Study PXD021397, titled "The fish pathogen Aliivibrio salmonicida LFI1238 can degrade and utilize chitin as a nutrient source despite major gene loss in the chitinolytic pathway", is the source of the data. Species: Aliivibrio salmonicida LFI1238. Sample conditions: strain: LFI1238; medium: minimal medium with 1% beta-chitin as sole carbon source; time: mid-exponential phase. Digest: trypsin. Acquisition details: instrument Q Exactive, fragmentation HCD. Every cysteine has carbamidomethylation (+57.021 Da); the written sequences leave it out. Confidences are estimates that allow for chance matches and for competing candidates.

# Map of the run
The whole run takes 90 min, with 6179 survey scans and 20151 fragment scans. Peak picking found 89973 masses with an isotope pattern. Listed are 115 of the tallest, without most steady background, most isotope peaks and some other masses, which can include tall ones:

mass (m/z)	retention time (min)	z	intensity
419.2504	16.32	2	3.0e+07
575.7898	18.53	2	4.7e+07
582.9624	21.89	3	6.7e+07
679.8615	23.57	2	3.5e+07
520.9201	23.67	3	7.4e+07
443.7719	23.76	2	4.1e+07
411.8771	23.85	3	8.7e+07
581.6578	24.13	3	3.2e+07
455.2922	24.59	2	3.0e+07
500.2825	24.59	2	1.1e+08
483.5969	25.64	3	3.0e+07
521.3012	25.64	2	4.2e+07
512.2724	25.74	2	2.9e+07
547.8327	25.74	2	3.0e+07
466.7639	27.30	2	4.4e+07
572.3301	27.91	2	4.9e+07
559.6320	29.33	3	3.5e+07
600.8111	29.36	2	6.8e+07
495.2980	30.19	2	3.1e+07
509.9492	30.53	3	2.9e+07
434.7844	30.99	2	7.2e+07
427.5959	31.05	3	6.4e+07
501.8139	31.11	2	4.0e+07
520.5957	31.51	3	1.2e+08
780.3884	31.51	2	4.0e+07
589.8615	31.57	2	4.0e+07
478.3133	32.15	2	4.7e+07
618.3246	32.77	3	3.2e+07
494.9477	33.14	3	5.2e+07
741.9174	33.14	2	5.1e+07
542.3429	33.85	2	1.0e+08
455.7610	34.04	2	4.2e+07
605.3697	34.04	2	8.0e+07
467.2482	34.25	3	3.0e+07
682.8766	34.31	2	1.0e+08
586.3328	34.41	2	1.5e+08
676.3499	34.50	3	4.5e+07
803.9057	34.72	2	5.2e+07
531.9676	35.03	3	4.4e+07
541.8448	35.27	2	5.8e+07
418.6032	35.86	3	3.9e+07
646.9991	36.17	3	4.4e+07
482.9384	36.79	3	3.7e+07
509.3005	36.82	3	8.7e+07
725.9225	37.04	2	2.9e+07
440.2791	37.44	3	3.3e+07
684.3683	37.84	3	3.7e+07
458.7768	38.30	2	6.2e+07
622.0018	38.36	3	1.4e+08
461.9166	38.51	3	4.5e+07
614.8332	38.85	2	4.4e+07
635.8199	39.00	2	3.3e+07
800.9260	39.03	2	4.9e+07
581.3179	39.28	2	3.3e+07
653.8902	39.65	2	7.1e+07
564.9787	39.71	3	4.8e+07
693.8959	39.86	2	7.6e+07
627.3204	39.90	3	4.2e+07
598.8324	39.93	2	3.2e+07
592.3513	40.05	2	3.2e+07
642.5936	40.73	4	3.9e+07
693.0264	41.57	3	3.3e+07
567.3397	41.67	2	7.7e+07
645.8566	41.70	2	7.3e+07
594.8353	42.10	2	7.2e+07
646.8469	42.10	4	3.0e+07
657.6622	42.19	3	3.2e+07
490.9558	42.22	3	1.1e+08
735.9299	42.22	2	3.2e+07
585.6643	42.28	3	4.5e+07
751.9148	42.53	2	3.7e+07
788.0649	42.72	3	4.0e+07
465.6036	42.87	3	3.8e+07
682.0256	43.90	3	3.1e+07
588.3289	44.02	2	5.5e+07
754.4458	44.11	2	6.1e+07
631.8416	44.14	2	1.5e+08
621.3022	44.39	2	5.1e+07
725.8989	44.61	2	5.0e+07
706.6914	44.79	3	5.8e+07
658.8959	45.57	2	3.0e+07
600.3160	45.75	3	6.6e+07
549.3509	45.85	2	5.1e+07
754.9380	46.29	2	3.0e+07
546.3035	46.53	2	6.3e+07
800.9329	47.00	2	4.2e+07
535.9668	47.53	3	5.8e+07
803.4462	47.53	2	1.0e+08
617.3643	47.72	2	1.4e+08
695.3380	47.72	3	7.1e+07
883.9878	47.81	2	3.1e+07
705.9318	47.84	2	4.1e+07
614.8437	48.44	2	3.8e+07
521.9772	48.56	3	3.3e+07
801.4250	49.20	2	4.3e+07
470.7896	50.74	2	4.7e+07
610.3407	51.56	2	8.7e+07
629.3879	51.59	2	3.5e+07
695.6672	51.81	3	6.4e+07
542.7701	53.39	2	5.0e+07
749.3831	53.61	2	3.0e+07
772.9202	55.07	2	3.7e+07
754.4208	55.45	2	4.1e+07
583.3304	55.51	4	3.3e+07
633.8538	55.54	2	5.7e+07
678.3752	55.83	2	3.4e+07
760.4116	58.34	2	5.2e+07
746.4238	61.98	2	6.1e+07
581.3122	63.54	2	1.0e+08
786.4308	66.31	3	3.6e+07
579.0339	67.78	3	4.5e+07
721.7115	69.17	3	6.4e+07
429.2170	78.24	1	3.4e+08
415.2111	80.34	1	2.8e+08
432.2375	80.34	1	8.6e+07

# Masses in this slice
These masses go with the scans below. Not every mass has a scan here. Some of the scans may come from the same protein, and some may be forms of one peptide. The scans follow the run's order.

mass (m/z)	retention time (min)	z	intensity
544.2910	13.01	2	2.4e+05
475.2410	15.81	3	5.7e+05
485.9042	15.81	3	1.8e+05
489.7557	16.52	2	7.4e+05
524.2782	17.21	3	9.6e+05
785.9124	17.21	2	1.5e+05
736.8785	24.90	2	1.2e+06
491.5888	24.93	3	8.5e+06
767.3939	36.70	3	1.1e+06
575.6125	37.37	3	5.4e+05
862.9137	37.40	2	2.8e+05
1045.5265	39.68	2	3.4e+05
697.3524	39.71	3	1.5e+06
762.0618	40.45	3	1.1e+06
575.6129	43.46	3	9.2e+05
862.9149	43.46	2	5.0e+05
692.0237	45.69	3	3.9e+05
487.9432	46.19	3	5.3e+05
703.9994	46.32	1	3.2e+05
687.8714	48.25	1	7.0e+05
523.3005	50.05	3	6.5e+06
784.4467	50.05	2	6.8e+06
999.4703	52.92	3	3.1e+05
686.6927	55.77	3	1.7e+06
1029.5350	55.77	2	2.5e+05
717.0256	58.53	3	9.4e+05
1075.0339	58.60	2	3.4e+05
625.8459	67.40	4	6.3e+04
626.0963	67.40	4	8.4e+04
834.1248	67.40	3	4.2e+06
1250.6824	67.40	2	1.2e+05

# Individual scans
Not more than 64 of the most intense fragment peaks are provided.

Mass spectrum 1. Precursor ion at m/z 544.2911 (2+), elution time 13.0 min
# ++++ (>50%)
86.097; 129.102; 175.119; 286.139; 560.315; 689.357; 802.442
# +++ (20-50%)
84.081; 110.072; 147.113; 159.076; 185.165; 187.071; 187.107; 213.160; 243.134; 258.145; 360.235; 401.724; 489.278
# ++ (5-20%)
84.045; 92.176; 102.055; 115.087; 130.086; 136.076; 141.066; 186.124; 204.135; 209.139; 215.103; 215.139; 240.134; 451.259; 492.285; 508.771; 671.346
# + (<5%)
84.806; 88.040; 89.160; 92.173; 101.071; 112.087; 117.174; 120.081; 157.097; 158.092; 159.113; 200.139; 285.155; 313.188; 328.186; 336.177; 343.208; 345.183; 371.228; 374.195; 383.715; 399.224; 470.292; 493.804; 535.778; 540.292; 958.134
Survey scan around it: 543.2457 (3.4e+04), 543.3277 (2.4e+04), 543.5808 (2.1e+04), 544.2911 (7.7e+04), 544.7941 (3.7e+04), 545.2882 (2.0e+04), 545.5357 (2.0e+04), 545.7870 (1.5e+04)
Rank 1: ADVLEAEGKR
Certainty: 0.99
Protein: Protein QmcA (VSAL_II0280, B6EQQ6)
Ion assignments: y1 175.119, y3 360.235, y4 489.278, y5 560.315, y6 689.357, y6^2 345.183, y7 802.442, y7^2 401.724, y8^2 451.259, y9^2 508.771, b2 187.071, b3 286.139, b4 399.224, y1-NH3 158.092, y3-NH3 343.208, y6-H2O 671.346, y6-H2O^2 336.177, a2 159.076, a3 258.145, a4 371.228, precursor-NH3^2 535.778, internal VL-CO 185.165, internal GK 186.124, internal DV-CO 187.107, internal VL 213.160, internal DV 215.103, internal LE-CO 215.139, internal LE 243.134, internal DVL 328.186, imm. E-H2O 84.045, imm. K-NH3 84.081, imm. L/I 86.097, imm. D 88.040, imm. E 102.055, imm. R-NH3 112.087

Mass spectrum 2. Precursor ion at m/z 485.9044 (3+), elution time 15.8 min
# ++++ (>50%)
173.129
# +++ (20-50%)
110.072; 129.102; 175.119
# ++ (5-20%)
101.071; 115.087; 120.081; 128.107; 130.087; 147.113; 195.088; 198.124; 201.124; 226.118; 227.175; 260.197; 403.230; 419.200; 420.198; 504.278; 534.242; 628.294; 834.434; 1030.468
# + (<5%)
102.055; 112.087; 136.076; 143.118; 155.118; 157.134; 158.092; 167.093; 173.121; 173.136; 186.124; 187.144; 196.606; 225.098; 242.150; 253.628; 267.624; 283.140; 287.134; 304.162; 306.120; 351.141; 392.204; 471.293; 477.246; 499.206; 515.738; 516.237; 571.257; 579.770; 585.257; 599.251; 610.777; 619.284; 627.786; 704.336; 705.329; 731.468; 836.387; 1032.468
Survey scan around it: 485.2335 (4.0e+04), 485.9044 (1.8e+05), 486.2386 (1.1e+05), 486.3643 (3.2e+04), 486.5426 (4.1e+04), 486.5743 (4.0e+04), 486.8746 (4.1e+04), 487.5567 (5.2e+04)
Rank 1: TVPQGHNW(+31.99)TVER
Certainty: 0.90
Protein: Protein QmcA (VSAL_II0280, B6EQQ6)
Ion assignments: y1 175.119, y2 304.162, y3 403.230, y4 504.278, y6 836.387, y8 1030.468, y8^2 515.738, y9^2 579.770, y10^2 628.294, y10^3 419.200, b2 201.124, y1-NH3 158.092, y2-NH3 287.134, y5-H2O 704.336, y9-NH3^2 571.257, y10-H2O^2 619.284, a2 173.129, internal GH-CO 167.093, internal GH 195.088, internal PQ-CO 198.124, internal PQ 226.118, internal PQG 283.140, internal PQGH 420.198, internal PQGHN 534.242, imm. Q 101.071, imm. E 102.055, imm. H 110.072, imm. R-NH3 112.087, y8^2+i 516.237

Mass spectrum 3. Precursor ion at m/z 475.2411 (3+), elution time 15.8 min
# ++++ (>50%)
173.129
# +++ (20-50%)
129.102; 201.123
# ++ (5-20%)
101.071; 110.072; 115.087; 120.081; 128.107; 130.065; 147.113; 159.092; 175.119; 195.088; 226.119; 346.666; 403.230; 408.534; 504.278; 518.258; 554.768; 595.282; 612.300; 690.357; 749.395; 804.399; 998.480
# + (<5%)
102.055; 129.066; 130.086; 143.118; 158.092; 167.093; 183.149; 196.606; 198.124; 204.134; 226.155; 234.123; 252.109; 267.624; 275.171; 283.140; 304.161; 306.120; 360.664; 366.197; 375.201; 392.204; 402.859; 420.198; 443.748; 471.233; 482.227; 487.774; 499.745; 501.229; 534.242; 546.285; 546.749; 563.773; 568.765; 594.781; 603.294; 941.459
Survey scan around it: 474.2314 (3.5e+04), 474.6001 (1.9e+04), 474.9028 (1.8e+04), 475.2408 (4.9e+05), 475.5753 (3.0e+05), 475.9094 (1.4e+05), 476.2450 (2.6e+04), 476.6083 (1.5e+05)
Against scan 2, the neutral mass is about 31.99 Da lighter. The peaks in common include that scan's b2, y1, y2, y3 and y4. Moved by the same mass, divided by the ion's charge: that scan's y6 to 804.399, y8 to 998.480, y8^2 to 499.745, y9^2 to 563.773, y10^2 to 612.300.
Rank 1: TVPQGHNWTVER
Certainty: 0.99
Protein: Protein QmcA (VSAL_II0280, B6EQQ6)
Ion assignments: y1 175.119, y2 304.161, y3 403.230, y4 504.278, y5 690.357, y6 804.399, y7 941.459, y7^2 471.233, y8 998.480, y8^2 499.745, y9^2 563.773, y10^2 612.300, y10^3 408.534, b2 201.123, y1-NH3 158.092, y9-H2O^2 554.768, b6-NH3 603.294, a2 173.129, internal GH-CO 167.093, internal GH 195.088, internal PQ-CO 198.124, internal PQ 226.119, internal HN 252.109, internal PQG 283.140, internal PQGH 420.198, internal PQGHN 534.242, imm. Q 101.071, imm. E 102.055, imm. H 110.072, imm. W 159.092

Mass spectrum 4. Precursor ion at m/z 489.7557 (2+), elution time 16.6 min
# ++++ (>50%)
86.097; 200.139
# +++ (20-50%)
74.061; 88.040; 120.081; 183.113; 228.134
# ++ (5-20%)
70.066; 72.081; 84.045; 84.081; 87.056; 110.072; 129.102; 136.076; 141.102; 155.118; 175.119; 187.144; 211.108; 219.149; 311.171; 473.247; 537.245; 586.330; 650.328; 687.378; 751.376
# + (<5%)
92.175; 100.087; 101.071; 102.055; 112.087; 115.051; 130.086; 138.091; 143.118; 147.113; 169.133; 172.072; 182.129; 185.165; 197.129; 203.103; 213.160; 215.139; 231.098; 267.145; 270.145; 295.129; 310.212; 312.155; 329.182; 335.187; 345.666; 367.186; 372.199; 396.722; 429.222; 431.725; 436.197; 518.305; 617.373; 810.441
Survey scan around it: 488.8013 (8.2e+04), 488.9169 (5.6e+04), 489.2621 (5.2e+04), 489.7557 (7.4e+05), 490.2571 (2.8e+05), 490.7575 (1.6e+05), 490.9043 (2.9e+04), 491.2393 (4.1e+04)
Rank 1: NLTLTNM(+15.99)R
Certainty: 0.99
Protein: Protein QmcA (VSAL_II0280, B6EQQ6)
Ion assignments: y1 175.119, y3 436.197, y4 537.245, y5 650.328, y6 751.376, b2 228.134, b3 329.182, y3-CH4SO 372.199, y4-CH4SO 473.247, y5-CH4SO 586.330, y6-CH4SO 687.378, y6-H2O^2 367.186, b2-NH3 211.108, b3-H2O 311.171, b3-NH3 312.155, a1 87.056, a2 200.139, internal LT-CO 187.144, internal LT-H2O 197.129, internal LT 215.139, imm. T 74.061, imm. L/I 86.097, imm. R-NH3 112.087

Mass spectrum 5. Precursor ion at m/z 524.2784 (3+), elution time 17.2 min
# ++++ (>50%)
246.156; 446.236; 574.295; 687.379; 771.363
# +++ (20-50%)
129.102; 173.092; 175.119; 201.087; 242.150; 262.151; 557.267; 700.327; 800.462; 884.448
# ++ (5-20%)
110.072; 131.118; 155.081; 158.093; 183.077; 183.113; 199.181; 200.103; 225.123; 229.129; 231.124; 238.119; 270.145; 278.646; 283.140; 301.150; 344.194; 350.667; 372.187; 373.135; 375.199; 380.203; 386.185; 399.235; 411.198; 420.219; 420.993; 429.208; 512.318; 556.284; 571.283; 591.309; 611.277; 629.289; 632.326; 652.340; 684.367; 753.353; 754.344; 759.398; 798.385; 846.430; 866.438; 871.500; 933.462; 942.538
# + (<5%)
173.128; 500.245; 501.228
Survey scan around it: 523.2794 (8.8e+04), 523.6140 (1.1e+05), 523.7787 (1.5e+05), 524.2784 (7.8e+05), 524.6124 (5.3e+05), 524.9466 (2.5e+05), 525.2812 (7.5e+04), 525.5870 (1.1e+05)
Rank 1: AEGDKQAAILQAEAR
Certainty: 0.99
Protein: Protein QmcA (VSAL_II0280, B6EQQ6)
Ion assignments: y1 175.119, y2 246.156, y3 375.199, y4 446.236, y5 574.295, y6 687.379, y6^2 344.194, y7 800.462, y8 871.500, y9 942.538, b2 201.087, b4 373.135, b5 501.228, b6 629.289, b7 700.327, b7^2 350.667, b8 771.363, b8^2 386.185, b9 884.448, y1-NH3 158.093, y2-NH3 229.129, y4-NH3 429.208, y5-H2O 556.284, y5-NH3 557.267, y5-H2O^2 278.646, b2-H2O 183.077, b6-H2O 611.277, b8-H2O 753.353, b8-NH3 754.344, b9-H2O 866.438, a2 173.092, internal QA 200.103, internal LQ 242.150, internal GDK 301.150, internal DKQ 372.187, internal KQAA 399.235

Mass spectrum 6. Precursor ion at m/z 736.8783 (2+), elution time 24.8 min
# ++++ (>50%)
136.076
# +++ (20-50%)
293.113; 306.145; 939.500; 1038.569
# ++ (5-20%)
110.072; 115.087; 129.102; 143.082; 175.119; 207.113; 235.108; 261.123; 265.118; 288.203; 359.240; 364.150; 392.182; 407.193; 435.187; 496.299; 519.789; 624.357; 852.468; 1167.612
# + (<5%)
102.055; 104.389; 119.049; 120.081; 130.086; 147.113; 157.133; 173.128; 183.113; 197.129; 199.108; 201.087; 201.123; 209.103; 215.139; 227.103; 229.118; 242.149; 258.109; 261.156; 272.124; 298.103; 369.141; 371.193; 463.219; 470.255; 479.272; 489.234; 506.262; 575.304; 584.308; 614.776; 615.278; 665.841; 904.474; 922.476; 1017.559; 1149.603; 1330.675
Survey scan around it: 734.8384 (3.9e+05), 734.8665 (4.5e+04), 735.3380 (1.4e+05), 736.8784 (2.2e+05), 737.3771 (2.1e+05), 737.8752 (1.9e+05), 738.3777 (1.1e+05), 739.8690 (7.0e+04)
Rank 1: AAYEVSDLQHAIR
Certainty: 0.99
Protein: Protein QmcA (VSAL_II0280, B6EQQ6)
Ion assignments: y1 175.119, y2 288.203, y3 359.240, y4 496.299, y5 624.357, y7 852.468, y8 939.500, y8^2 470.255, y9 1038.569, y9^2 519.789, y10 1167.612, y10^2 584.308, y11 1330.675, y11^2 665.841, b2 143.082, b3 306.145, b4 435.187, y4-NH3 479.272, y8-NH3 922.476, y10-H2O 1149.603, y10-H2O^2 575.304, a2 115.087, a4 407.193, internal EV-CO 201.123, internal AY-CO 207.113, internal HA 209.103, internal EV 229.118, internal AY 235.108, internal LQ 242.149, internal YE-CO 265.118, internal YE 293.113, internal AYE 364.150, internal YEV 392.182, internal AYEV 463.219, imm. E 102.055, imm. H 110.072, imm. Y 136.076

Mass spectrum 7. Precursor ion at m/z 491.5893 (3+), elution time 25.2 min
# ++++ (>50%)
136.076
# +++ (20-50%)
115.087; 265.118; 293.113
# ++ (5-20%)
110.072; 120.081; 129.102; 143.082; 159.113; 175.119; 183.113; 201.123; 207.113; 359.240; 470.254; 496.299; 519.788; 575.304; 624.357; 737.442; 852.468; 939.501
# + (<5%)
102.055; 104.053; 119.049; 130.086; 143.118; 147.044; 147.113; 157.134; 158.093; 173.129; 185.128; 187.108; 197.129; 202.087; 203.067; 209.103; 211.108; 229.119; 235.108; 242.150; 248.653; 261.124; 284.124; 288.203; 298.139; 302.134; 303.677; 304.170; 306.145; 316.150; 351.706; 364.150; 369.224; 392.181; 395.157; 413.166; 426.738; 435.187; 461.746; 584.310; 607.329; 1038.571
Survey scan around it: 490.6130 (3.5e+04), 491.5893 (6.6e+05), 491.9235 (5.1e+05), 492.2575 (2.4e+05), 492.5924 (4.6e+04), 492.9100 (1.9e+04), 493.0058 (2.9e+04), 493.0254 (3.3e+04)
Same neutral mass as scan 6, at another charge and at about the same time. The peaks in common include scan 6's y4, y5, y7, y8, y8^2, y9, y9^2 and y10^2.
Rank 1: AAYEVSDLQHAIR
Certainty: 0.99
Protein: Protein QmcA (VSAL_II0280, B6EQQ6)
Ion assignments: y1 175.119, y2 288.203, y3 359.240, y4 496.299, y4^2 248.653, y5 624.357, y6 737.442, y6^2 369.224, y7 852.468, y7^2 426.738, y8 939.501, y8^2 470.254, y9 1038.571, y9^2 519.788, y10^2 584.310, b2 143.082, b3 306.145, b4 435.187, y1-NH3 158.093, y5-NH3 607.329, y5-NH3^2 304.170, y8-NH3^2 461.746, y10-H2O^2 575.304, a2 115.087, internal AI-CO 157.134, internal VS-CO 159.113, internal AI 185.128, internal VS 187.108, internal EV-CO 201.123, internal SD 203.067, internal AY-CO 207.113, internal HA 209.103, internal EV-H2O 211.108, internal EV 229.119, internal AY 235.108, internal LQ 242.150, internal YE-CO 265.118, internal VSD-H2O 284.124, internal YE 293.113, internal EVS-H2O 298.139, internal VSD 302.134, internal EVS 316.150, internal AYE 364.150, internal YEV 392.181, imm. E 102.055, imm. H 110.072, imm. Y 136.076

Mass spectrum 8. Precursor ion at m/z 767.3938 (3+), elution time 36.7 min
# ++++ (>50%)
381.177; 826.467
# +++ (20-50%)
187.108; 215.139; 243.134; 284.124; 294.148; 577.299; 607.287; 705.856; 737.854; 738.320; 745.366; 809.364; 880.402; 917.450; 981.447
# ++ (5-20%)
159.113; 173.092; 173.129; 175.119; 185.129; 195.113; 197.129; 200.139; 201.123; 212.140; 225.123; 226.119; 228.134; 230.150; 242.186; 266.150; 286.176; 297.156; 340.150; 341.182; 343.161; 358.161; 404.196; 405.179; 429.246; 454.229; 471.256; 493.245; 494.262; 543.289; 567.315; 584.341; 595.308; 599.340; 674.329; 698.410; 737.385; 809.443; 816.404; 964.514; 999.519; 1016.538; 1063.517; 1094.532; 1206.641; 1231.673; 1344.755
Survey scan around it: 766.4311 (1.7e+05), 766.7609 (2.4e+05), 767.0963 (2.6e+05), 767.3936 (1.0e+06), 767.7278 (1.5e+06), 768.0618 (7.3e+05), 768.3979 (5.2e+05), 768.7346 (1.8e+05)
Rank 1: IEIKDVQPPADLTAAMNAQM(+15.99)K
Certainty: 0.99
Protein: Protein QmcA (VSAL_II0280, B6EQQ6)
Ion assignments: y2 294.148, y4 493.245, y5 607.287, y6 738.320, y7 809.364, y8 880.402, y9 981.447, y10 1094.532, y14^2 737.854, b2 243.134, b5 599.340, b6 698.410, b7 826.467, b11 1206.641, y2-CH4SO 230.150, y3-H2O 404.196, y4-CH4SO 429.246, y5-CH4SO 543.289, y6-CH4SO 674.329, y7-CH4SO 745.366, y8-CH4SO 816.404, y9-CH4SO 917.450, y14-CH4SO^2 705.856, b2-H2O 225.123, b7-NH3 809.443, b11-NH3^2 595.308, a2 215.139, internal PPA 266.150, internal PAD 284.124, internal LTA 286.176, internal DVQ 343.161, internal PPAD 381.177, internal KDVQ 471.256, internal PPADL 494.262

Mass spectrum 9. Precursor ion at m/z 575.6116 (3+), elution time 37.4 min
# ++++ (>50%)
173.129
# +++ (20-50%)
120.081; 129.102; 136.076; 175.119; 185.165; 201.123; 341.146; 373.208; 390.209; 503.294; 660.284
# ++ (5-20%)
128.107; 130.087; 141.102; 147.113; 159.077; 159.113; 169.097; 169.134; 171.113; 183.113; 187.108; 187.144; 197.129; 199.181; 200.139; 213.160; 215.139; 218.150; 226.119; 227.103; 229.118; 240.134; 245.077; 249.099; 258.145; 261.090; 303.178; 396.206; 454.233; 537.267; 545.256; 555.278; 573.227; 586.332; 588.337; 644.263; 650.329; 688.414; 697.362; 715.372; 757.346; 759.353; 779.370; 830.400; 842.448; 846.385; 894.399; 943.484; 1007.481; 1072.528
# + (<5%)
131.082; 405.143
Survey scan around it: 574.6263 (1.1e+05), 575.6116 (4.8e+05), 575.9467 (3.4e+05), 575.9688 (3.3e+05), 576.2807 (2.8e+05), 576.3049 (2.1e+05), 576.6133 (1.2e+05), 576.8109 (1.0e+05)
Rank 1: TVLGSMELDEM(+15.99)LSQR
Certainty: 0.99
Protein: Protein QmcA (VSAL_II0280, B6EQQ6)
Ion assignments: y1 175.119, y2 303.178, y3 390.209, y4 503.294, y5 650.329, y6 779.370, y7 894.399, y8 1007.481, b2 201.123, y5-CH4SO 586.332, y6-CH4SO 715.372, y7-CH4SO 830.400, y8-CH4SO 943.484, y9-CH4SO 1072.528, b2-H2O 183.113, a2 173.129, internal LGS-H2O 240.134, internal LGS 258.145, internal GSME 405.143

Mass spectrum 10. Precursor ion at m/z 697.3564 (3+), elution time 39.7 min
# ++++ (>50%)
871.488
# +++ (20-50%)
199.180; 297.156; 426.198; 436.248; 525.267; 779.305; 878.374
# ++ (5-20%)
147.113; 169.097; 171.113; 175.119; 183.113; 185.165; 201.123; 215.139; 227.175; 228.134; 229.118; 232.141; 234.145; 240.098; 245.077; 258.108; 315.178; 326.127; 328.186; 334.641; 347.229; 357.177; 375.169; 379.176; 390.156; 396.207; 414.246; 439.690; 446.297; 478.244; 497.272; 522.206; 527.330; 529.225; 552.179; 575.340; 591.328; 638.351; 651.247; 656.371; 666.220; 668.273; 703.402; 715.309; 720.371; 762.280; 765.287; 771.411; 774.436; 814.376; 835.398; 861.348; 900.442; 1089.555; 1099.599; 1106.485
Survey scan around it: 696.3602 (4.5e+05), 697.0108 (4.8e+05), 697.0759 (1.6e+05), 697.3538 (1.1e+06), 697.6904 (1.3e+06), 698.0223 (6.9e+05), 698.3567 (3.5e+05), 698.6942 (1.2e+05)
Rank 1: INM(+15.99)M(+15.99)EQVLDIPAQEVISK
Certainty: 0.99
Protein: Protein QmcA (VSAL_II0280, B6EQQ6)
Ion assignments: y1 147.113, y2 234.145, y3 347.229, y4 446.297, y5 575.340, y6 703.402, y7 774.436, y8 871.488, y8^2 436.248, y10 1099.599, b2 228.134, b3 375.169, b4 522.206, b5 651.247, b6 779.305, b7 878.374, b9 1106.485, y4-NH3^2 215.139, b6-CH4SO 715.309, b6-NH3 762.280, b7-CH4SO 814.376, b7-NH3 861.348, internal PA 169.097, internal IS-H2O 183.113, internal IS 201.123, internal LD 229.118, internal EQ-H2O 240.098, internal EQ 258.108, internal PAQ 297.156, internal VLD 328.186, internal EQV 357.177, internal PAQE 426.198, internal PAQEV 525.267, internal M(+15.99)M(+15.99)EQ 552.179, internal PAQEVI 638.351

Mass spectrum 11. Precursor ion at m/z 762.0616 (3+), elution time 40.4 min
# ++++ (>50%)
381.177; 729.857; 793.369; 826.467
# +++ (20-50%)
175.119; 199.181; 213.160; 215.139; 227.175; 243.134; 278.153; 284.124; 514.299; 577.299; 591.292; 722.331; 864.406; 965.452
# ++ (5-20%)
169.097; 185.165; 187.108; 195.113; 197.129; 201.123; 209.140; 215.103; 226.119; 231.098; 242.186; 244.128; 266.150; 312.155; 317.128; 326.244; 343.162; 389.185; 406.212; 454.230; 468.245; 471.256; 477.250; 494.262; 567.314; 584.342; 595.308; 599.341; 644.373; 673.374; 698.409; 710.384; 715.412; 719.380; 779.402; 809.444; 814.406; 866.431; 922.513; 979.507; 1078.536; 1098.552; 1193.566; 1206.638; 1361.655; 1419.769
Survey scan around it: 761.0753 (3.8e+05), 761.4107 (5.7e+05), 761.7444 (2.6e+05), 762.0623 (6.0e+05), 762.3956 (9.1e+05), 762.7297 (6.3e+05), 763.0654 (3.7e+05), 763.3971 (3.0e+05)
Against scan 8, this peptide measures about 16.00 Da lighter. Shared peaks include that scan's b2, b5, b6, b7 and b11. Shifted by that mass: scan 8's y2 to 278.153, y4 to 477.250, y5 to 591.292, y6 to 722.331, y7 to 793.369.
Rank 1: IEIKDVQPPADLTAAMNAQMK
Certainty: 0.99
Protein: Protein QmcA (VSAL_II0280, B6EQQ6)
Ion assignments: y2 278.153, y3 406.212, y4 477.250, y5 591.292, y6 722.331, y7 793.369, y8 864.406, y9 965.452, y10 1078.536, y11 1193.566, y13 1361.655, y14^2 729.857, b2 243.134, b5 599.341, b6 698.409, b7 826.467, b11 1206.638, y3-NH3 389.185, b7-NH3 809.444, b11-NH3^2 595.308, a2 215.139, internal PA 169.097, internal DV-CO 187.108, internal PP 195.113, internal DV 215.103, internal QP 226.119, internal IK 242.186, internal KD 244.128, internal PPA 266.150, internal PAD 284.124, internal AMN 317.128, internal DVQ 343.162, internal PPAD 381.177, internal KDVQ 471.256, internal PPADL 494.262

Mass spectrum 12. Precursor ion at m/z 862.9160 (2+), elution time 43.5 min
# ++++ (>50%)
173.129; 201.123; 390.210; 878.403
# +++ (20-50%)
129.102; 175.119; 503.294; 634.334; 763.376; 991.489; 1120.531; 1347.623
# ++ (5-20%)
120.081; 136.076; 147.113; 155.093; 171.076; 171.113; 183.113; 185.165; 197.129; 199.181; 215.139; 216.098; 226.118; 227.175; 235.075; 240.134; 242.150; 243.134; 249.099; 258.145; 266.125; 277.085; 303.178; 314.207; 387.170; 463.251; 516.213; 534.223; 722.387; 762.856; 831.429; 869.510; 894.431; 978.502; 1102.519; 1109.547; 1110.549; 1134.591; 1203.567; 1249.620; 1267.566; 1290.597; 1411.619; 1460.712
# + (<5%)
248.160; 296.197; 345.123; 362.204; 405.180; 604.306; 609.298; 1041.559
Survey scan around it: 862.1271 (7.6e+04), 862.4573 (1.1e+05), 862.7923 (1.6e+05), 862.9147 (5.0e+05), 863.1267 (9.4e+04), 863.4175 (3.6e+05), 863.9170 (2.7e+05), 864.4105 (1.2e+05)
Same neutral mass as scan 9, at another charge, but 6 min later. A modification may sit on another residue here, which would move the fragments between the two sites. Recurring here: scan 9's b2, y1, y2, y3 and y4.
Rank 1: TVLGSM(+15.99)ELDEMLSQR
Certainty: 0.99
Protein: Protein QmcA (VSAL_II0280, B6EQQ6)
Ion assignments: y1 175.119, y2 303.178, y3 390.210, y4 503.294, y5 634.334, y6 763.376, y7 878.403, y8 991.489, y9 1120.531, y10 1267.566, y12 1411.619, y13^2 762.856, b2 201.123, b3 314.207, y9-H2O 1102.519, y10-CH4SO 1203.567, y11-CH4SO 1290.597, y12-CH4SO 1347.623, y13-CH4SO 1460.712, b2-H2O 183.113, b3-H2O 296.197, a2 173.129, internal LG 171.113, internal EL-CO 215.139, internal SQ 216.098, internal SM(+15.99) 235.075, internal LGS-H2O 240.134, internal EL 243.134, internal LGS 258.145, internal M(+15.99)E 277.085, internal LGSM(+15.99) 405.180

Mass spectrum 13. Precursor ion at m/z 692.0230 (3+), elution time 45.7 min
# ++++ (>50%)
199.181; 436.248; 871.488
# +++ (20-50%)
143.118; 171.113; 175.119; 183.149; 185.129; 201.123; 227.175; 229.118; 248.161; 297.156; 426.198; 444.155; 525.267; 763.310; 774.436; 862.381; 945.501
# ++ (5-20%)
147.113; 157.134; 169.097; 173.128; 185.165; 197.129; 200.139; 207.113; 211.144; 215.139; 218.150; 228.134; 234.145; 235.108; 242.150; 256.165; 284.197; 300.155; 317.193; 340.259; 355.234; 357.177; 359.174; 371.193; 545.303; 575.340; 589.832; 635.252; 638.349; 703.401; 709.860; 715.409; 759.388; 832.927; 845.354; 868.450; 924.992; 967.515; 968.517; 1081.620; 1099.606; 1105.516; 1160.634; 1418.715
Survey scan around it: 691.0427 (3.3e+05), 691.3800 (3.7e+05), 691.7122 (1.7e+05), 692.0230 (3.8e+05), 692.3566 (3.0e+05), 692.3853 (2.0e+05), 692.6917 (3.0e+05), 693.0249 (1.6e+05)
Compared with scan 10, the neutral mass is about 16.00 Da lighter. Recurring here: scan 10's y1, y2, y5, y6, y7, y8, y8^2 and y10. Shifted by that mass: that scan's b3 to 359.174, b5 to 635.252, b6 to 763.310, b7 to 862.381.
Rank 1: INMM(+15.99)EQVLDIPAQEVISK
Certainty: 0.95
Protein: Protein QmcA (VSAL_II0280, B6EQQ6)
Ion assignments: y1 147.113, y2 234.145, y5 575.340, y6 703.401, y7 774.436, y8 871.488, y8^2 436.248, y10 1099.606, b2 228.134, b3 359.174, b5 635.252, b6 763.310, b7 862.381, y4-NH3^2 215.139, b7-NH3 845.354, a2 200.139, internal PAQ 297.156, internal EQV 357.177, internal PAQE 426.198, internal PAQEV 525.267, internal PAQEVI 638.349
Likely co-fragmented peptide: AVIAAVEALKDLSVPCADTK (3+, m/z 691.04): b2 171.113, y2 248.161, b3 284.197, b4 355.234, b11 1081.620, y10 1105.516

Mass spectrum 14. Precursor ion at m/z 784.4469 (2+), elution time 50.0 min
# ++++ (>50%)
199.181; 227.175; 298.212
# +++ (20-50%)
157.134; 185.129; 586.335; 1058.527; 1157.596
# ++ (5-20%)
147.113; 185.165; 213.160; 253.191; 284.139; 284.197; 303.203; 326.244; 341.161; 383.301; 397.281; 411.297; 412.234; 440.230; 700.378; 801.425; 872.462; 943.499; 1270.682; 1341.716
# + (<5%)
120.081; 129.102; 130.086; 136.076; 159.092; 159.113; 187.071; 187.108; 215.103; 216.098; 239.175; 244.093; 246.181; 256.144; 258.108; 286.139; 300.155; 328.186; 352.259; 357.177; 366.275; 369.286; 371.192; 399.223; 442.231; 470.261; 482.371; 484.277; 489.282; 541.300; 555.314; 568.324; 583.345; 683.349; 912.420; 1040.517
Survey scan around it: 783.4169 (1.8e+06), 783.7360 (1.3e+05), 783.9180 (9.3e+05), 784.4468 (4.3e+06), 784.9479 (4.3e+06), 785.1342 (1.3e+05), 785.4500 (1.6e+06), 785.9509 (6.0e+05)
Rank 1: LLAIVDAATNPWGVK
Certainty: 0.99
Protein: Protein QmcA (VSAL_II0280, B6EQQ6)
Ion assignments: y1 147.113, y2 246.181, y3 303.203, y4 489.282, y5 586.335, y6 700.378, y7 801.425, y8 872.462, y9 943.499, y10 1058.527, y11 1157.596, y12 1270.682, y13 1341.716, b2 227.175, b3 298.212, b4 411.297, y1-H2O 129.102, y1-NH3 130.086, y6-NH3 683.349, y10-H2O 1040.517, a2 199.181, a4 383.301, internal LA-CO 157.134, internal LA 185.129, internal IV-CO 185.165, internal DA 187.071, internal VD-CO 187.108, internal IV 213.160, internal VD 215.103, internal TN 216.098, internal PW-CO 256.144, internal DAA 258.108, internal PW 284.139, internal AIV 284.197, internal VDA 286.139, internal IVD 328.186, internal PWG 341.161, internal VDAA 357.177, internal LAIV 397.281, internal AIVD 399.223, internal PWGV 440.230, imm. W 159.092

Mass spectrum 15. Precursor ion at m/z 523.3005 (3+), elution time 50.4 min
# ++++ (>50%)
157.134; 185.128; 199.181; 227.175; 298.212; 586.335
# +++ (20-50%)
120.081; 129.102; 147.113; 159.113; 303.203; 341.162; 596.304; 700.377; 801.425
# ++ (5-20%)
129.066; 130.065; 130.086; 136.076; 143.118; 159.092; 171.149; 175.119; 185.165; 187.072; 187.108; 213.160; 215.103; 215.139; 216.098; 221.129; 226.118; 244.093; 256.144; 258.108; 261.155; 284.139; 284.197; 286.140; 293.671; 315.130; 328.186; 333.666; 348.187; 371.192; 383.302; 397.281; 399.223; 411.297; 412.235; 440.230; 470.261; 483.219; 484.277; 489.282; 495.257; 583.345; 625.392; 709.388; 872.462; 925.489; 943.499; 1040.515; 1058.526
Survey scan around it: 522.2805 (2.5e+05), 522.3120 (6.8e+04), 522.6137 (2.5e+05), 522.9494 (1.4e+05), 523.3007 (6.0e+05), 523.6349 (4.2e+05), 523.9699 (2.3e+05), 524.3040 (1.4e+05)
Same neutral mass as scan 14, at another charge and at about the same time. The peaks in common include scan 14's y3, y4, y5, y6, y7, y8, y9 and y10.
Rank 1: LLAIVDAATNPWGVK
Certainty: 0.99
Protein: Protein QmcA (VSAL_II0280, B6EQQ6)
Ion assignments: y1 147.113, y3 303.203, y4 489.282, y5 586.335, y5^2 293.671, y6 700.377, y7 801.425, y8 872.462, y9 943.499, y10 1058.526, b2 227.175, b3 298.212, b4 411.297, b6 625.392, y1-H2O 129.102, y1-NH3 130.086, y9-H2O 925.489, y10-H2O 1040.515, a2 199.181, a4 383.302, internal LA-CO 157.134, internal LA 185.128, internal IV-CO 185.165, internal DA 187.072, internal VD-CO 187.108, internal IV 213.160, internal VD 215.103, internal TN 216.098, internal PW-CO 256.144, internal DAA 258.108, internal PW 284.139, internal AIV 284.197, internal VDA 286.140, internal IVD 328.186, internal PWG 341.162, internal LAIV 397.281, internal AIVD 399.223, internal PWGV 440.230, imm. W 159.092

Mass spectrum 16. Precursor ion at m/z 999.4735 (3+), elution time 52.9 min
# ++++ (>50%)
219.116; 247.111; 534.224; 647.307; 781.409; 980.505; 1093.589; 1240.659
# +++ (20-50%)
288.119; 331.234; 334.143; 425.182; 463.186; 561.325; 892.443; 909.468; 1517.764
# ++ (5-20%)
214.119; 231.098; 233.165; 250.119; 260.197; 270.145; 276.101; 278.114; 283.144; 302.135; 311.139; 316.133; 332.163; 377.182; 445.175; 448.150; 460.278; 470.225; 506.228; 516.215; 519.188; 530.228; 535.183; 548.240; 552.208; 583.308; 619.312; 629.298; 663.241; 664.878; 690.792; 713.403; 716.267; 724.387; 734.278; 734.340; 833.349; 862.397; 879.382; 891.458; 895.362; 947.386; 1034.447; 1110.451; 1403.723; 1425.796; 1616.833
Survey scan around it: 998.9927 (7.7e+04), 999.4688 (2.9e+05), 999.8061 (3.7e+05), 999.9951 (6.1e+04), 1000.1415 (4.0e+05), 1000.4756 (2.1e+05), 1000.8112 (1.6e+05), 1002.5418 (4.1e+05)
Rank 1: M(+15.99)VSEAISQGDM(+15.99)QAVNYFIAQGYTEALK
Certainty: 0.99
Protein: Protein QmcA (VSAL_II0280, B6EQQ6)
Ion assignments: y2 260.197, y3 331.234, y4 460.278, y5 561.325, y6 724.387, y7 781.409, y8 909.468, y9 980.505, y10 1093.589, y11 1240.659, y12 1403.723, y13 1517.764, y14 1616.833, b2 247.111, b3 334.143, b4 463.186, b5 534.224, b6 647.307, b7 734.340, b8 862.397, b10 1034.447, y8-H2O 891.458, y8-NH3 892.443, b3-CH4SO 270.145, b3-H2O 316.133, b4-H2O 445.175, b5-CH4SO 470.225, b5-H2O 516.215, b6-CH4SO 583.308, b6-H2O 629.298, a2 219.116, a5 506.228, a6 619.312, internal VN 214.119, internal TE 231.098, internal NY-CO 250.119, internal M(+15.99)Q 276.101, internal NY 278.114, internal YF-CO 283.144, internal SEA 288.119, internal TEA 302.135, internal YF 311.139, internal VNY 377.182, internal NYF 425.182, internal QGDM(+15.99) 448.150

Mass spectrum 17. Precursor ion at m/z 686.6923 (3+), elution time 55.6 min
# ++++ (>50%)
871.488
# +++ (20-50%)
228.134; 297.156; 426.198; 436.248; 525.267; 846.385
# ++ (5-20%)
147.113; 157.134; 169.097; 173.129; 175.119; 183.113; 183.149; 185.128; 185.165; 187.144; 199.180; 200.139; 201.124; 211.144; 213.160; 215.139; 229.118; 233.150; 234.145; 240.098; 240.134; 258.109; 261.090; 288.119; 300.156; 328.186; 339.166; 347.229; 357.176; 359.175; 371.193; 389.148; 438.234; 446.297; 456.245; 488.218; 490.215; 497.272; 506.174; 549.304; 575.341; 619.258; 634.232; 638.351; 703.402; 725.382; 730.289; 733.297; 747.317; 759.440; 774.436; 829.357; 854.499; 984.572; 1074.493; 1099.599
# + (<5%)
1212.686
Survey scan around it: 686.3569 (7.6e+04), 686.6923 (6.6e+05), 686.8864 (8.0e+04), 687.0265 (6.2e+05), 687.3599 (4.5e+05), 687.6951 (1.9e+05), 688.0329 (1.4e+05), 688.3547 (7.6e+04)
Relative to scan 13, this peptide measures about 15.99 Da lighter. The peaks in common include scan 13's y1, y2, y5, y6, y7, y8, y8^2 and y10. Shifted by that mass: that scan's b5 to 619.258, b6 to 747.317, b7 to 846.385.
Rank 1: INMMEQVLDIPAQEVISK
Certainty: 0.99
Protein: Protein QmcA (VSAL_II0280, B6EQQ6)
Ion assignments: y1 147.113, y2 234.145, y3 347.229, y4 446.297, y5 575.341, y6 703.402, y7 774.436, y8 871.488, y8^2 436.248, y9 984.572, y10 1099.599, y11 1212.686, b2 228.134, b3 359.175, b4 490.215, b5 619.258, b6 747.317, b7 846.385, b9 1074.493, y4-NH3^2 215.139, b6-NH3 730.289, b7-NH3 829.357, a2 200.139, internal PA 169.097, internal IS-CO 173.129, internal IS-H2O 183.113, internal IP-CO 183.149, internal VL-CO 185.165, internal IS 201.124, internal IP 211.144, internal VL 213.160, internal LD 229.118, internal EQ-H2O 240.098, internal EQ 258.109, internal ME 261.090, internal PAQ 297.156, internal VLD 328.186, internal EQV-H2O 339.166, internal EQV 357.176, internal MEQ 389.148, internal PAQE 426.198, internal QVLD 456.245, internal MEQV 488.218, internal NMME 506.174, internal PAQEV 525.267, internal PAQEVI 638.351

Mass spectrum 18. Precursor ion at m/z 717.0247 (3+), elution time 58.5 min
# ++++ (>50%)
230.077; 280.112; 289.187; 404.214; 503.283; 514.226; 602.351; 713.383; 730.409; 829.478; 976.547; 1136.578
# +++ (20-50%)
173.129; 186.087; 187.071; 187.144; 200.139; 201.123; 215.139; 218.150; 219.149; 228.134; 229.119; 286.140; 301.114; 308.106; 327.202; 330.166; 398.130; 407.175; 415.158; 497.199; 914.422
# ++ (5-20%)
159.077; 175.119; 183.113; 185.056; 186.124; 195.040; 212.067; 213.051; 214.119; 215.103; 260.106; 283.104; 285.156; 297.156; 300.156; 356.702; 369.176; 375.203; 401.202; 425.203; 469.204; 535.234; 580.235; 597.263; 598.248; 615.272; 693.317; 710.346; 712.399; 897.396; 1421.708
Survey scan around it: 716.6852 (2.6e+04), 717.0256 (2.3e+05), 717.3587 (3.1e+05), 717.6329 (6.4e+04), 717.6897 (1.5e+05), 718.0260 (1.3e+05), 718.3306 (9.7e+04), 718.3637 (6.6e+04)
Rank 1: DNANVTIDAVCFVQVVDAAK
Certainty: 0.99
Protein: Protein QmcA (VSAL_II0280, B6EQQ6)
Ion assignments: y2 218.150, y3 289.187, y4 404.214, y5 503.283, y6 602.351, y7 730.409, y8 829.478, y9 976.547, y10 1136.578, y13 1421.708, b2 230.077, b3 301.114, b4 415.158, b5 514.226, b6 615.272, b9 914.422, y2-H2O 200.139, y2-NH3 201.123, y7-H2O 712.399, y7-NH3 713.383, y7-H2O^2 356.702, b2-H2O 212.067, b2-NH3 213.051, b3-H2O 283.104, b4-NH3 398.130, b5-NH3 497.199, b6-H2O 597.263, b6-NH3 598.248, b7-H2O 710.346, b9-NH3 897.396, internal DA-CO 159.077, internal NA 186.087, internal NV-CO 186.124, internal DA 187.071, internal TI-CO 187.144, internal NV 214.119, internal VD 215.103, internal TI 215.139, internal VQ 228.134, internal ID 229.119, internal VC 260.106, internal CF-CO 280.112, internal ANV 285.156, internal DAV 286.140, internal IDA 300.156, internal CF 308.106, internal VQV 327.202, internal TID 330.166, internal FVQ 375.203, internal TIDA 401.202, internal VCF 407.175, internal CFVQ 535.234

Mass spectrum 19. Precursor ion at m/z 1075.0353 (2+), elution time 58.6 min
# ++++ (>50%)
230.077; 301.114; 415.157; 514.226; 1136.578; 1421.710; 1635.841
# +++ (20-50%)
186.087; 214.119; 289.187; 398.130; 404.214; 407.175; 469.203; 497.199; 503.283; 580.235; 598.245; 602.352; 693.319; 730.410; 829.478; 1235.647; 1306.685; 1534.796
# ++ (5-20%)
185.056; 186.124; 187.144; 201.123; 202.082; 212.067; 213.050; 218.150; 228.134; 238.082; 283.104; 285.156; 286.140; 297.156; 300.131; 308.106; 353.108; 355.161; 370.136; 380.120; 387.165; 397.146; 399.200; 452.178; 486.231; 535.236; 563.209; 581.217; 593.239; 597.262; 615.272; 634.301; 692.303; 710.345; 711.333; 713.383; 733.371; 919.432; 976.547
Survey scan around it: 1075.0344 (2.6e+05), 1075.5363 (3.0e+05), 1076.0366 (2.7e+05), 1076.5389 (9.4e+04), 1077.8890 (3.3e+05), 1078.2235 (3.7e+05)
Same neutral mass as scan 18, in a different charge state and at about the same time. Shared peaks include that scan's y4, y5, y6, y7, y8, y9, y10 and y13.
Rank 1: DNANVTIDAVCFVQVVDAAK
Certainty: 0.99
Protein: Protein QmcA (VSAL_II0280, B6EQQ6)
Ion assignments: y2 218.150, y3 289.187, y4 404.214, y5 503.283, y6 602.352, y7 730.410, y8 829.478, y9 976.547, y10 1136.578, y11 1235.647, y12 1306.685, y13 1421.710, y14 1534.796, y15 1635.841, b2 230.077, b3 301.114, b4 415.157, b5 514.226, b6 615.272, y2-NH3 201.123, y7-NH3 713.383, b2-H2O 212.067, b2-NH3 213.050, b3-H2O 283.104, b4-H2O 397.146, b4-NH3 398.130, b5-NH3 497.199, b6-H2O 597.262, b6-NH3 598.245, b7-H2O 710.345, b7-NH3 711.333, a2 202.082, a4 387.165, a5 486.231, internal NA 186.087, internal NV-CO 186.124, internal NV 214.119, internal VQ 228.134, internal ANV 285.156, internal DAV 286.140, internal NAN 300.131, internal CF 308.106, internal NANV 399.200, internal VCF 407.175, internal CFVQ 535.236

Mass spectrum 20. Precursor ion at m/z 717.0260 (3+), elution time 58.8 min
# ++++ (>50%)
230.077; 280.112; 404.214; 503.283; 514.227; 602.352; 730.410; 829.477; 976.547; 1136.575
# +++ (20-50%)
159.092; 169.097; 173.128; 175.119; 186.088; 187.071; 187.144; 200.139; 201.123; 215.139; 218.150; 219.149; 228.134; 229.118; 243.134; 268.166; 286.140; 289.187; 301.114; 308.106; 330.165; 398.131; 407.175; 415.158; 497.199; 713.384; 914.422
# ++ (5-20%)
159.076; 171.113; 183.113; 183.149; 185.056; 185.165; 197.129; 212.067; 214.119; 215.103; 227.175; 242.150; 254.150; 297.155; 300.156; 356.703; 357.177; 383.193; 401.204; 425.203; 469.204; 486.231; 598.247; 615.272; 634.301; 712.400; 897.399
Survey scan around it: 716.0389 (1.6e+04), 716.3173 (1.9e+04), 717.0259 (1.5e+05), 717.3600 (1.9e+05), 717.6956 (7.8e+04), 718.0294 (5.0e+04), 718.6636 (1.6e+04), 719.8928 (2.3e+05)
The same neutral mass as scan 19, at another charge and at about the same time. Shared peaks include scan 19's y3, y4, y5, y6, y7, y8, y9 and y10.
Rank 1: DNANVTIDAVCFVQVVDAAK
Certainty: 0.99
Protein: Protein QmcA (VSAL_II0280, B6EQQ6)
Ion assignments: y2 218.150, y3 289.187, y4 404.214, y5 503.283, y6 602.352, y7 730.410, y8 829.477, y9 976.547, y10 1136.575, b2 230.077, b3 301.114, b4 415.158, b5 514.227, b6 615.272, b9 914.422, y2-H2O 200.139, y2-NH3 201.123, y7-H2O 712.400, y7-NH3 713.384, y7-H2O^2 356.703, b2-H2O 212.067, b4-NH3 398.131, b5-NH3 497.199, b6-NH3 598.247, b9-NH3 897.399, a5 486.231, internal DA-CO 159.076, internal AV 171.113, internal NA 186.088, internal DA 187.071, internal TI-CO 187.144, internal TI-H2O 197.129, internal NV 214.119, internal VD 215.103, internal TI 215.139, internal VQ 228.134, internal ID 229.118, internal CF-CO 280.112, internal DAV 286.140, internal IDA 300.156, internal CF 308.106, internal TID 330.165, internal VDAA 357.177, internal TIDA 401.204, internal VCF 407.175

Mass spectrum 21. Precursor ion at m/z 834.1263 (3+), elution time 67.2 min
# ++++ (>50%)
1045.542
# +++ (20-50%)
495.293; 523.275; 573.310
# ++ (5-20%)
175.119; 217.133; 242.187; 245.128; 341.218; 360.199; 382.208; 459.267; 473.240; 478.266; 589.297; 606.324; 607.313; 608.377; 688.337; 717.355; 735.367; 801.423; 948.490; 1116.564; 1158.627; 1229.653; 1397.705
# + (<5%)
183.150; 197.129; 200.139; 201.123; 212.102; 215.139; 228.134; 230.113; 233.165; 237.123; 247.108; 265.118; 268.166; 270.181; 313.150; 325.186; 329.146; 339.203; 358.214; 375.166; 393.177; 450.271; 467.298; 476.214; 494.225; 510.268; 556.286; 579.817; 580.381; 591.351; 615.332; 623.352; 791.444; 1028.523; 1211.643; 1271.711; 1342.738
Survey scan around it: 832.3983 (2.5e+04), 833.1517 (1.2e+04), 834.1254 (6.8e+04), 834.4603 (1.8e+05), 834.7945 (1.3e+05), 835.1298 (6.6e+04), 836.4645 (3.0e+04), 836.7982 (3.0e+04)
Rank 1: YTQTLQPGLNLIIPFIDNVGQR
Certainty: 0.99
Protein: Protein QmcA (VSAL_II0280, B6EQQ6)
Ion assignments: y1 175.119, y3 360.199, y4 459.267, y5 573.310, y6 688.337, y7 801.423, y8 948.490, y9 1045.542, y9^2 523.275, y10 1158.627, y10^2 579.817, y11 1271.711, b2 265.118, b3 393.177, b4 494.225, b5 607.313, b6 735.367, b10 1116.564, b11 1229.653, b12 1342.738, y5-NH3 556.286, y9-NH3 1028.523, b2-H2O 247.108, b3-H2O 375.166, b4-H2O 476.214, b5-H2O 589.297, b6-H2O 717.355, b11-H2O 1211.643, a2 237.123, internal TL-H2O 197.129, internal LN-CO 200.139, internal TQ-H2O 212.102, internal TL 215.139, internal PF-CO 217.133, internal LN 228.134, internal TQ 230.113, internal PF 245.128, internal PGL 268.166, internal DNV 329.146, internal LQP 339.203, internal LNL 341.218, internal IPF 358.214, internal PGLN 382.208, internal PFID 473.240, internal PGLNL 495.293, internal PGLNLI 608.377

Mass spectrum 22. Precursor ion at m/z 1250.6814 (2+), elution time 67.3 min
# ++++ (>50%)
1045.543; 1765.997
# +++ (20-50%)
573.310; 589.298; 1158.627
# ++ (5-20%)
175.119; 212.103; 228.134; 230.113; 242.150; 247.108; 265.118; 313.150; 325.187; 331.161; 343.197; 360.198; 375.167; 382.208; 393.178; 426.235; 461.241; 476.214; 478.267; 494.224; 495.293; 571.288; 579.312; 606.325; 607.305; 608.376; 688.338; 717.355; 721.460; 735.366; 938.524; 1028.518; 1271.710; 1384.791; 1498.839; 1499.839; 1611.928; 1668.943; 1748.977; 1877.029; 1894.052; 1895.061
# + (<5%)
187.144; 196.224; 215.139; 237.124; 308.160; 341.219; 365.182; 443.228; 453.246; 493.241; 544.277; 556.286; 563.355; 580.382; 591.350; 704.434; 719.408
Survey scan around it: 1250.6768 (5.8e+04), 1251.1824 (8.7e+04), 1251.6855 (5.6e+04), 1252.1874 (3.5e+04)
The same neutral mass as scan 21, in a different charge state and at about the same time. Shared peaks include scan 21's b6, y1, y3, y5, y6, y9, y10 and y11.
Rank 1: YTQTLQPGLNLIIPFIDNVGQR
Certainty: 0.99
Protein: Protein QmcA (VSAL_II0280, B6EQQ6)
Ion assignments: y1 175.119, y3 360.198, y5 573.310, y6 688.338, y9 1045.543, y10 1158.627, y11 1271.710, y12 1384.791, y13 1498.839, y14 1611.928, y15 1668.943, y16 1765.997, y17 1894.052, b2 265.118, b3 393.178, b4 494.224, b5 607.305, b6 735.366, y5-NH3 556.286, y9-NH3 1028.518, y16-NH3 1748.977, y17-NH3 1877.029, y17-H2O^2 938.524, b2-H2O 247.108, b3-H2O 375.167, b4-H2O 476.214, b5-H2O 589.298, b6-H2O 717.355, a2 237.124, a3 365.182, a5 579.312, internal TL-CO 187.144, internal TQ-H2O 212.103, internal TL 215.139, internal LN 228.134, internal TQ 230.113, internal LQ 242.150, internal TQT-H2O 313.150, internal QTL-H2O 325.187, internal TQT 331.161, internal LNL 341.219, internal QTL 343.197, internal PGLN 382.208, internal PGLNL 495.293, internal PGLNLI 608.376, y13+i 1499.839, y17+i 1895.061

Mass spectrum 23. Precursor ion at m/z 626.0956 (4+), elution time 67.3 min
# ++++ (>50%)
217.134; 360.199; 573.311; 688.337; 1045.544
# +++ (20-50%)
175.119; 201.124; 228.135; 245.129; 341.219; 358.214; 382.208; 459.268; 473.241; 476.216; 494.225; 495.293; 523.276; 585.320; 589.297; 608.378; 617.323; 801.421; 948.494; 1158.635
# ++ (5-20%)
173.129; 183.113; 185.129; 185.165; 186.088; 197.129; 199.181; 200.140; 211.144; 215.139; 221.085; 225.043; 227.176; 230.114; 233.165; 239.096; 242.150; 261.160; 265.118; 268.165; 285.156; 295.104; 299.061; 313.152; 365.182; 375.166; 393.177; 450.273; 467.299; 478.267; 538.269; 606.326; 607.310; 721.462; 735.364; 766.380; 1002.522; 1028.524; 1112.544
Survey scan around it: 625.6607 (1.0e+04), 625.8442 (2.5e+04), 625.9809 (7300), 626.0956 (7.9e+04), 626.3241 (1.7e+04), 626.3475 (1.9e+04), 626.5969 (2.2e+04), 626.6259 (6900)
Rank 1: YTQTLQPGLNLIIPFIDNVGQR at M+1
Certainty: 0.98
Protein: Protein QmcA (VSAL_II0280, B6EQQ6)
Ion assignments: y1 175.119, y3 360.199, y4 459.268, y5 573.311, y6 688.337, y7 801.421, y8 948.494, y9 1045.544, y9^2 523.276, y10 1158.635, b2 265.118, b3 393.177, b4 494.225, b5 607.310, b6 735.364, b9 1002.522, y9-NH3 1028.524, b3-H2O 375.166, b4-H2O 476.216, b5-H2O 589.297, a3 365.182, internal GQ 186.088, internal TL-H2O 197.129, internal LI-CO 199.181, internal LN-CO 200.140, internal IP 211.144, internal TL 215.139, internal PF-CO 217.134, internal LI 227.176, internal LN 228.135, internal TQ 230.114, internal FI-CO 233.165, internal LQ 242.150, internal PF 245.129, internal FI 261.160, internal PGL 268.165, internal GLN 285.156, internal LNL 341.219, internal IPF 358.214, internal PGLN 382.208, internal PFID 473.241, internal PGLNL 495.293, internal PGLNLI 608.378

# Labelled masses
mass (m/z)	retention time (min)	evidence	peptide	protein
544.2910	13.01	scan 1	ADVLEAEGKR	Protein QmcA (B6EQQ6)
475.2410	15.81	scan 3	TVPQGHNWTVER	Protein QmcA (B6EQQ6)
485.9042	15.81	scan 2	TVPQGHNW(+31.99)TVER	Protein QmcA (B6EQQ6)
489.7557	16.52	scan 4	NLTLTNM(+15.99)R	Protein QmcA (B6EQQ6)
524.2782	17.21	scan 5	AEGDKQAAILQAEAR	Protein QmcA (B6EQQ6)
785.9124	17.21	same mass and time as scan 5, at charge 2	AEGDKQAAILQAEAR	Protein QmcA (B6EQQ6)
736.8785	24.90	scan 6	AAYEVSDLQHAIR	Protein QmcA (B6EQQ6)
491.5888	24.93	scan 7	AAYEVSDLQHAIR	Protein QmcA (B6EQQ6)
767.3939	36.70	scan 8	IEIKDVQPPADLTAAMNAQM(+15.99)K	Protein QmcA (B6EQQ6)
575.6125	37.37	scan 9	TVLGSMELDEM(+15.99)LSQR	Protein QmcA (B6EQQ6)
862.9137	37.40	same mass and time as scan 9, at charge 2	TVLGSMELDEM(+15.99)LSQR	Protein QmcA (B6EQQ6)
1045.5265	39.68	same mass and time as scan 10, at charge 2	INM(+15.99)M(+15.99)EQVLDIPAQEVISK	Protein QmcA (B6EQQ6)
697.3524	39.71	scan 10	INM(+15.99)M(+15.99)EQVLDIPAQEVISK	Protein QmcA (B6EQQ6)
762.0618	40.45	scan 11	IEIKDVQPPADLTAAMNAQMK	Protein QmcA (B6EQQ6)
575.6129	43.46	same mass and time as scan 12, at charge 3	TVLGSM(+15.99)ELDEMLSQR	Protein QmcA (B6EQQ6)
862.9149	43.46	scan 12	TVLGSM(+15.99)ELDEMLSQR	Protein QmcA (B6EQQ6)
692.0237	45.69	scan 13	INMM(+15.99)EQVLDIPAQEVISK	Protein QmcA (B6EQQ6)
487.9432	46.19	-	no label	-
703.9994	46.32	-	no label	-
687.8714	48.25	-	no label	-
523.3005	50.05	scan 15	LLAIVDAATNPWGVK	Protein QmcA (B6EQQ6)
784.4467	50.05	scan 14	LLAIVDAATNPWGVK	Protein QmcA (B6EQQ6)
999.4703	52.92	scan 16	M(+15.99)VSEAISQGDM(+15.99)QAVNYFIAQGYTEALK	Protein QmcA (B6EQQ6)
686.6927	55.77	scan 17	INMMEQVLDIPAQEVISK	Protein QmcA (B6EQQ6)
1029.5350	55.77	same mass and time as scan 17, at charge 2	INMMEQVLDIPAQEVISK	Protein QmcA (B6EQQ6)
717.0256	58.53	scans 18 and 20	DNANVTIDAVCFVQVVDAAK	Protein QmcA (B6EQQ6)
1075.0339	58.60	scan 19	DNANVTIDAVCFVQVVDAAK	Protein QmcA (B6EQQ6)
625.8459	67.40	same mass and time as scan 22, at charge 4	YTQTLQPGLNLIIPFIDNVGQR	Protein QmcA (B6EQQ6)
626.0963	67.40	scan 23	YTQTLQPGLNLIIPFIDNVGQR at M+1	Protein QmcA (B6EQQ6)
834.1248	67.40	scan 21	YTQTLQPGLNLIIPFIDNVGQR	Protein QmcA (B6EQQ6)
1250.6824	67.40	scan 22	YTQTLQPGLNLIIPFIDNVGQR	Protein QmcA (B6EQQ6)

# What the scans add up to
- Scans 1, 2, 3, 4, 5, 6, 7, 8, 9, 10, 11, 12, 13, 14, 15, 16, 17, 18, 19, 20, 21, 22 and 23: 12 peptides of Protein QmcA (VSAL_II0280, B6EQQ6). These scans cover residues 26-37, 41-136, 143-157, 161-181, 188-197, 215-229 and 242-268 of its 307 residues.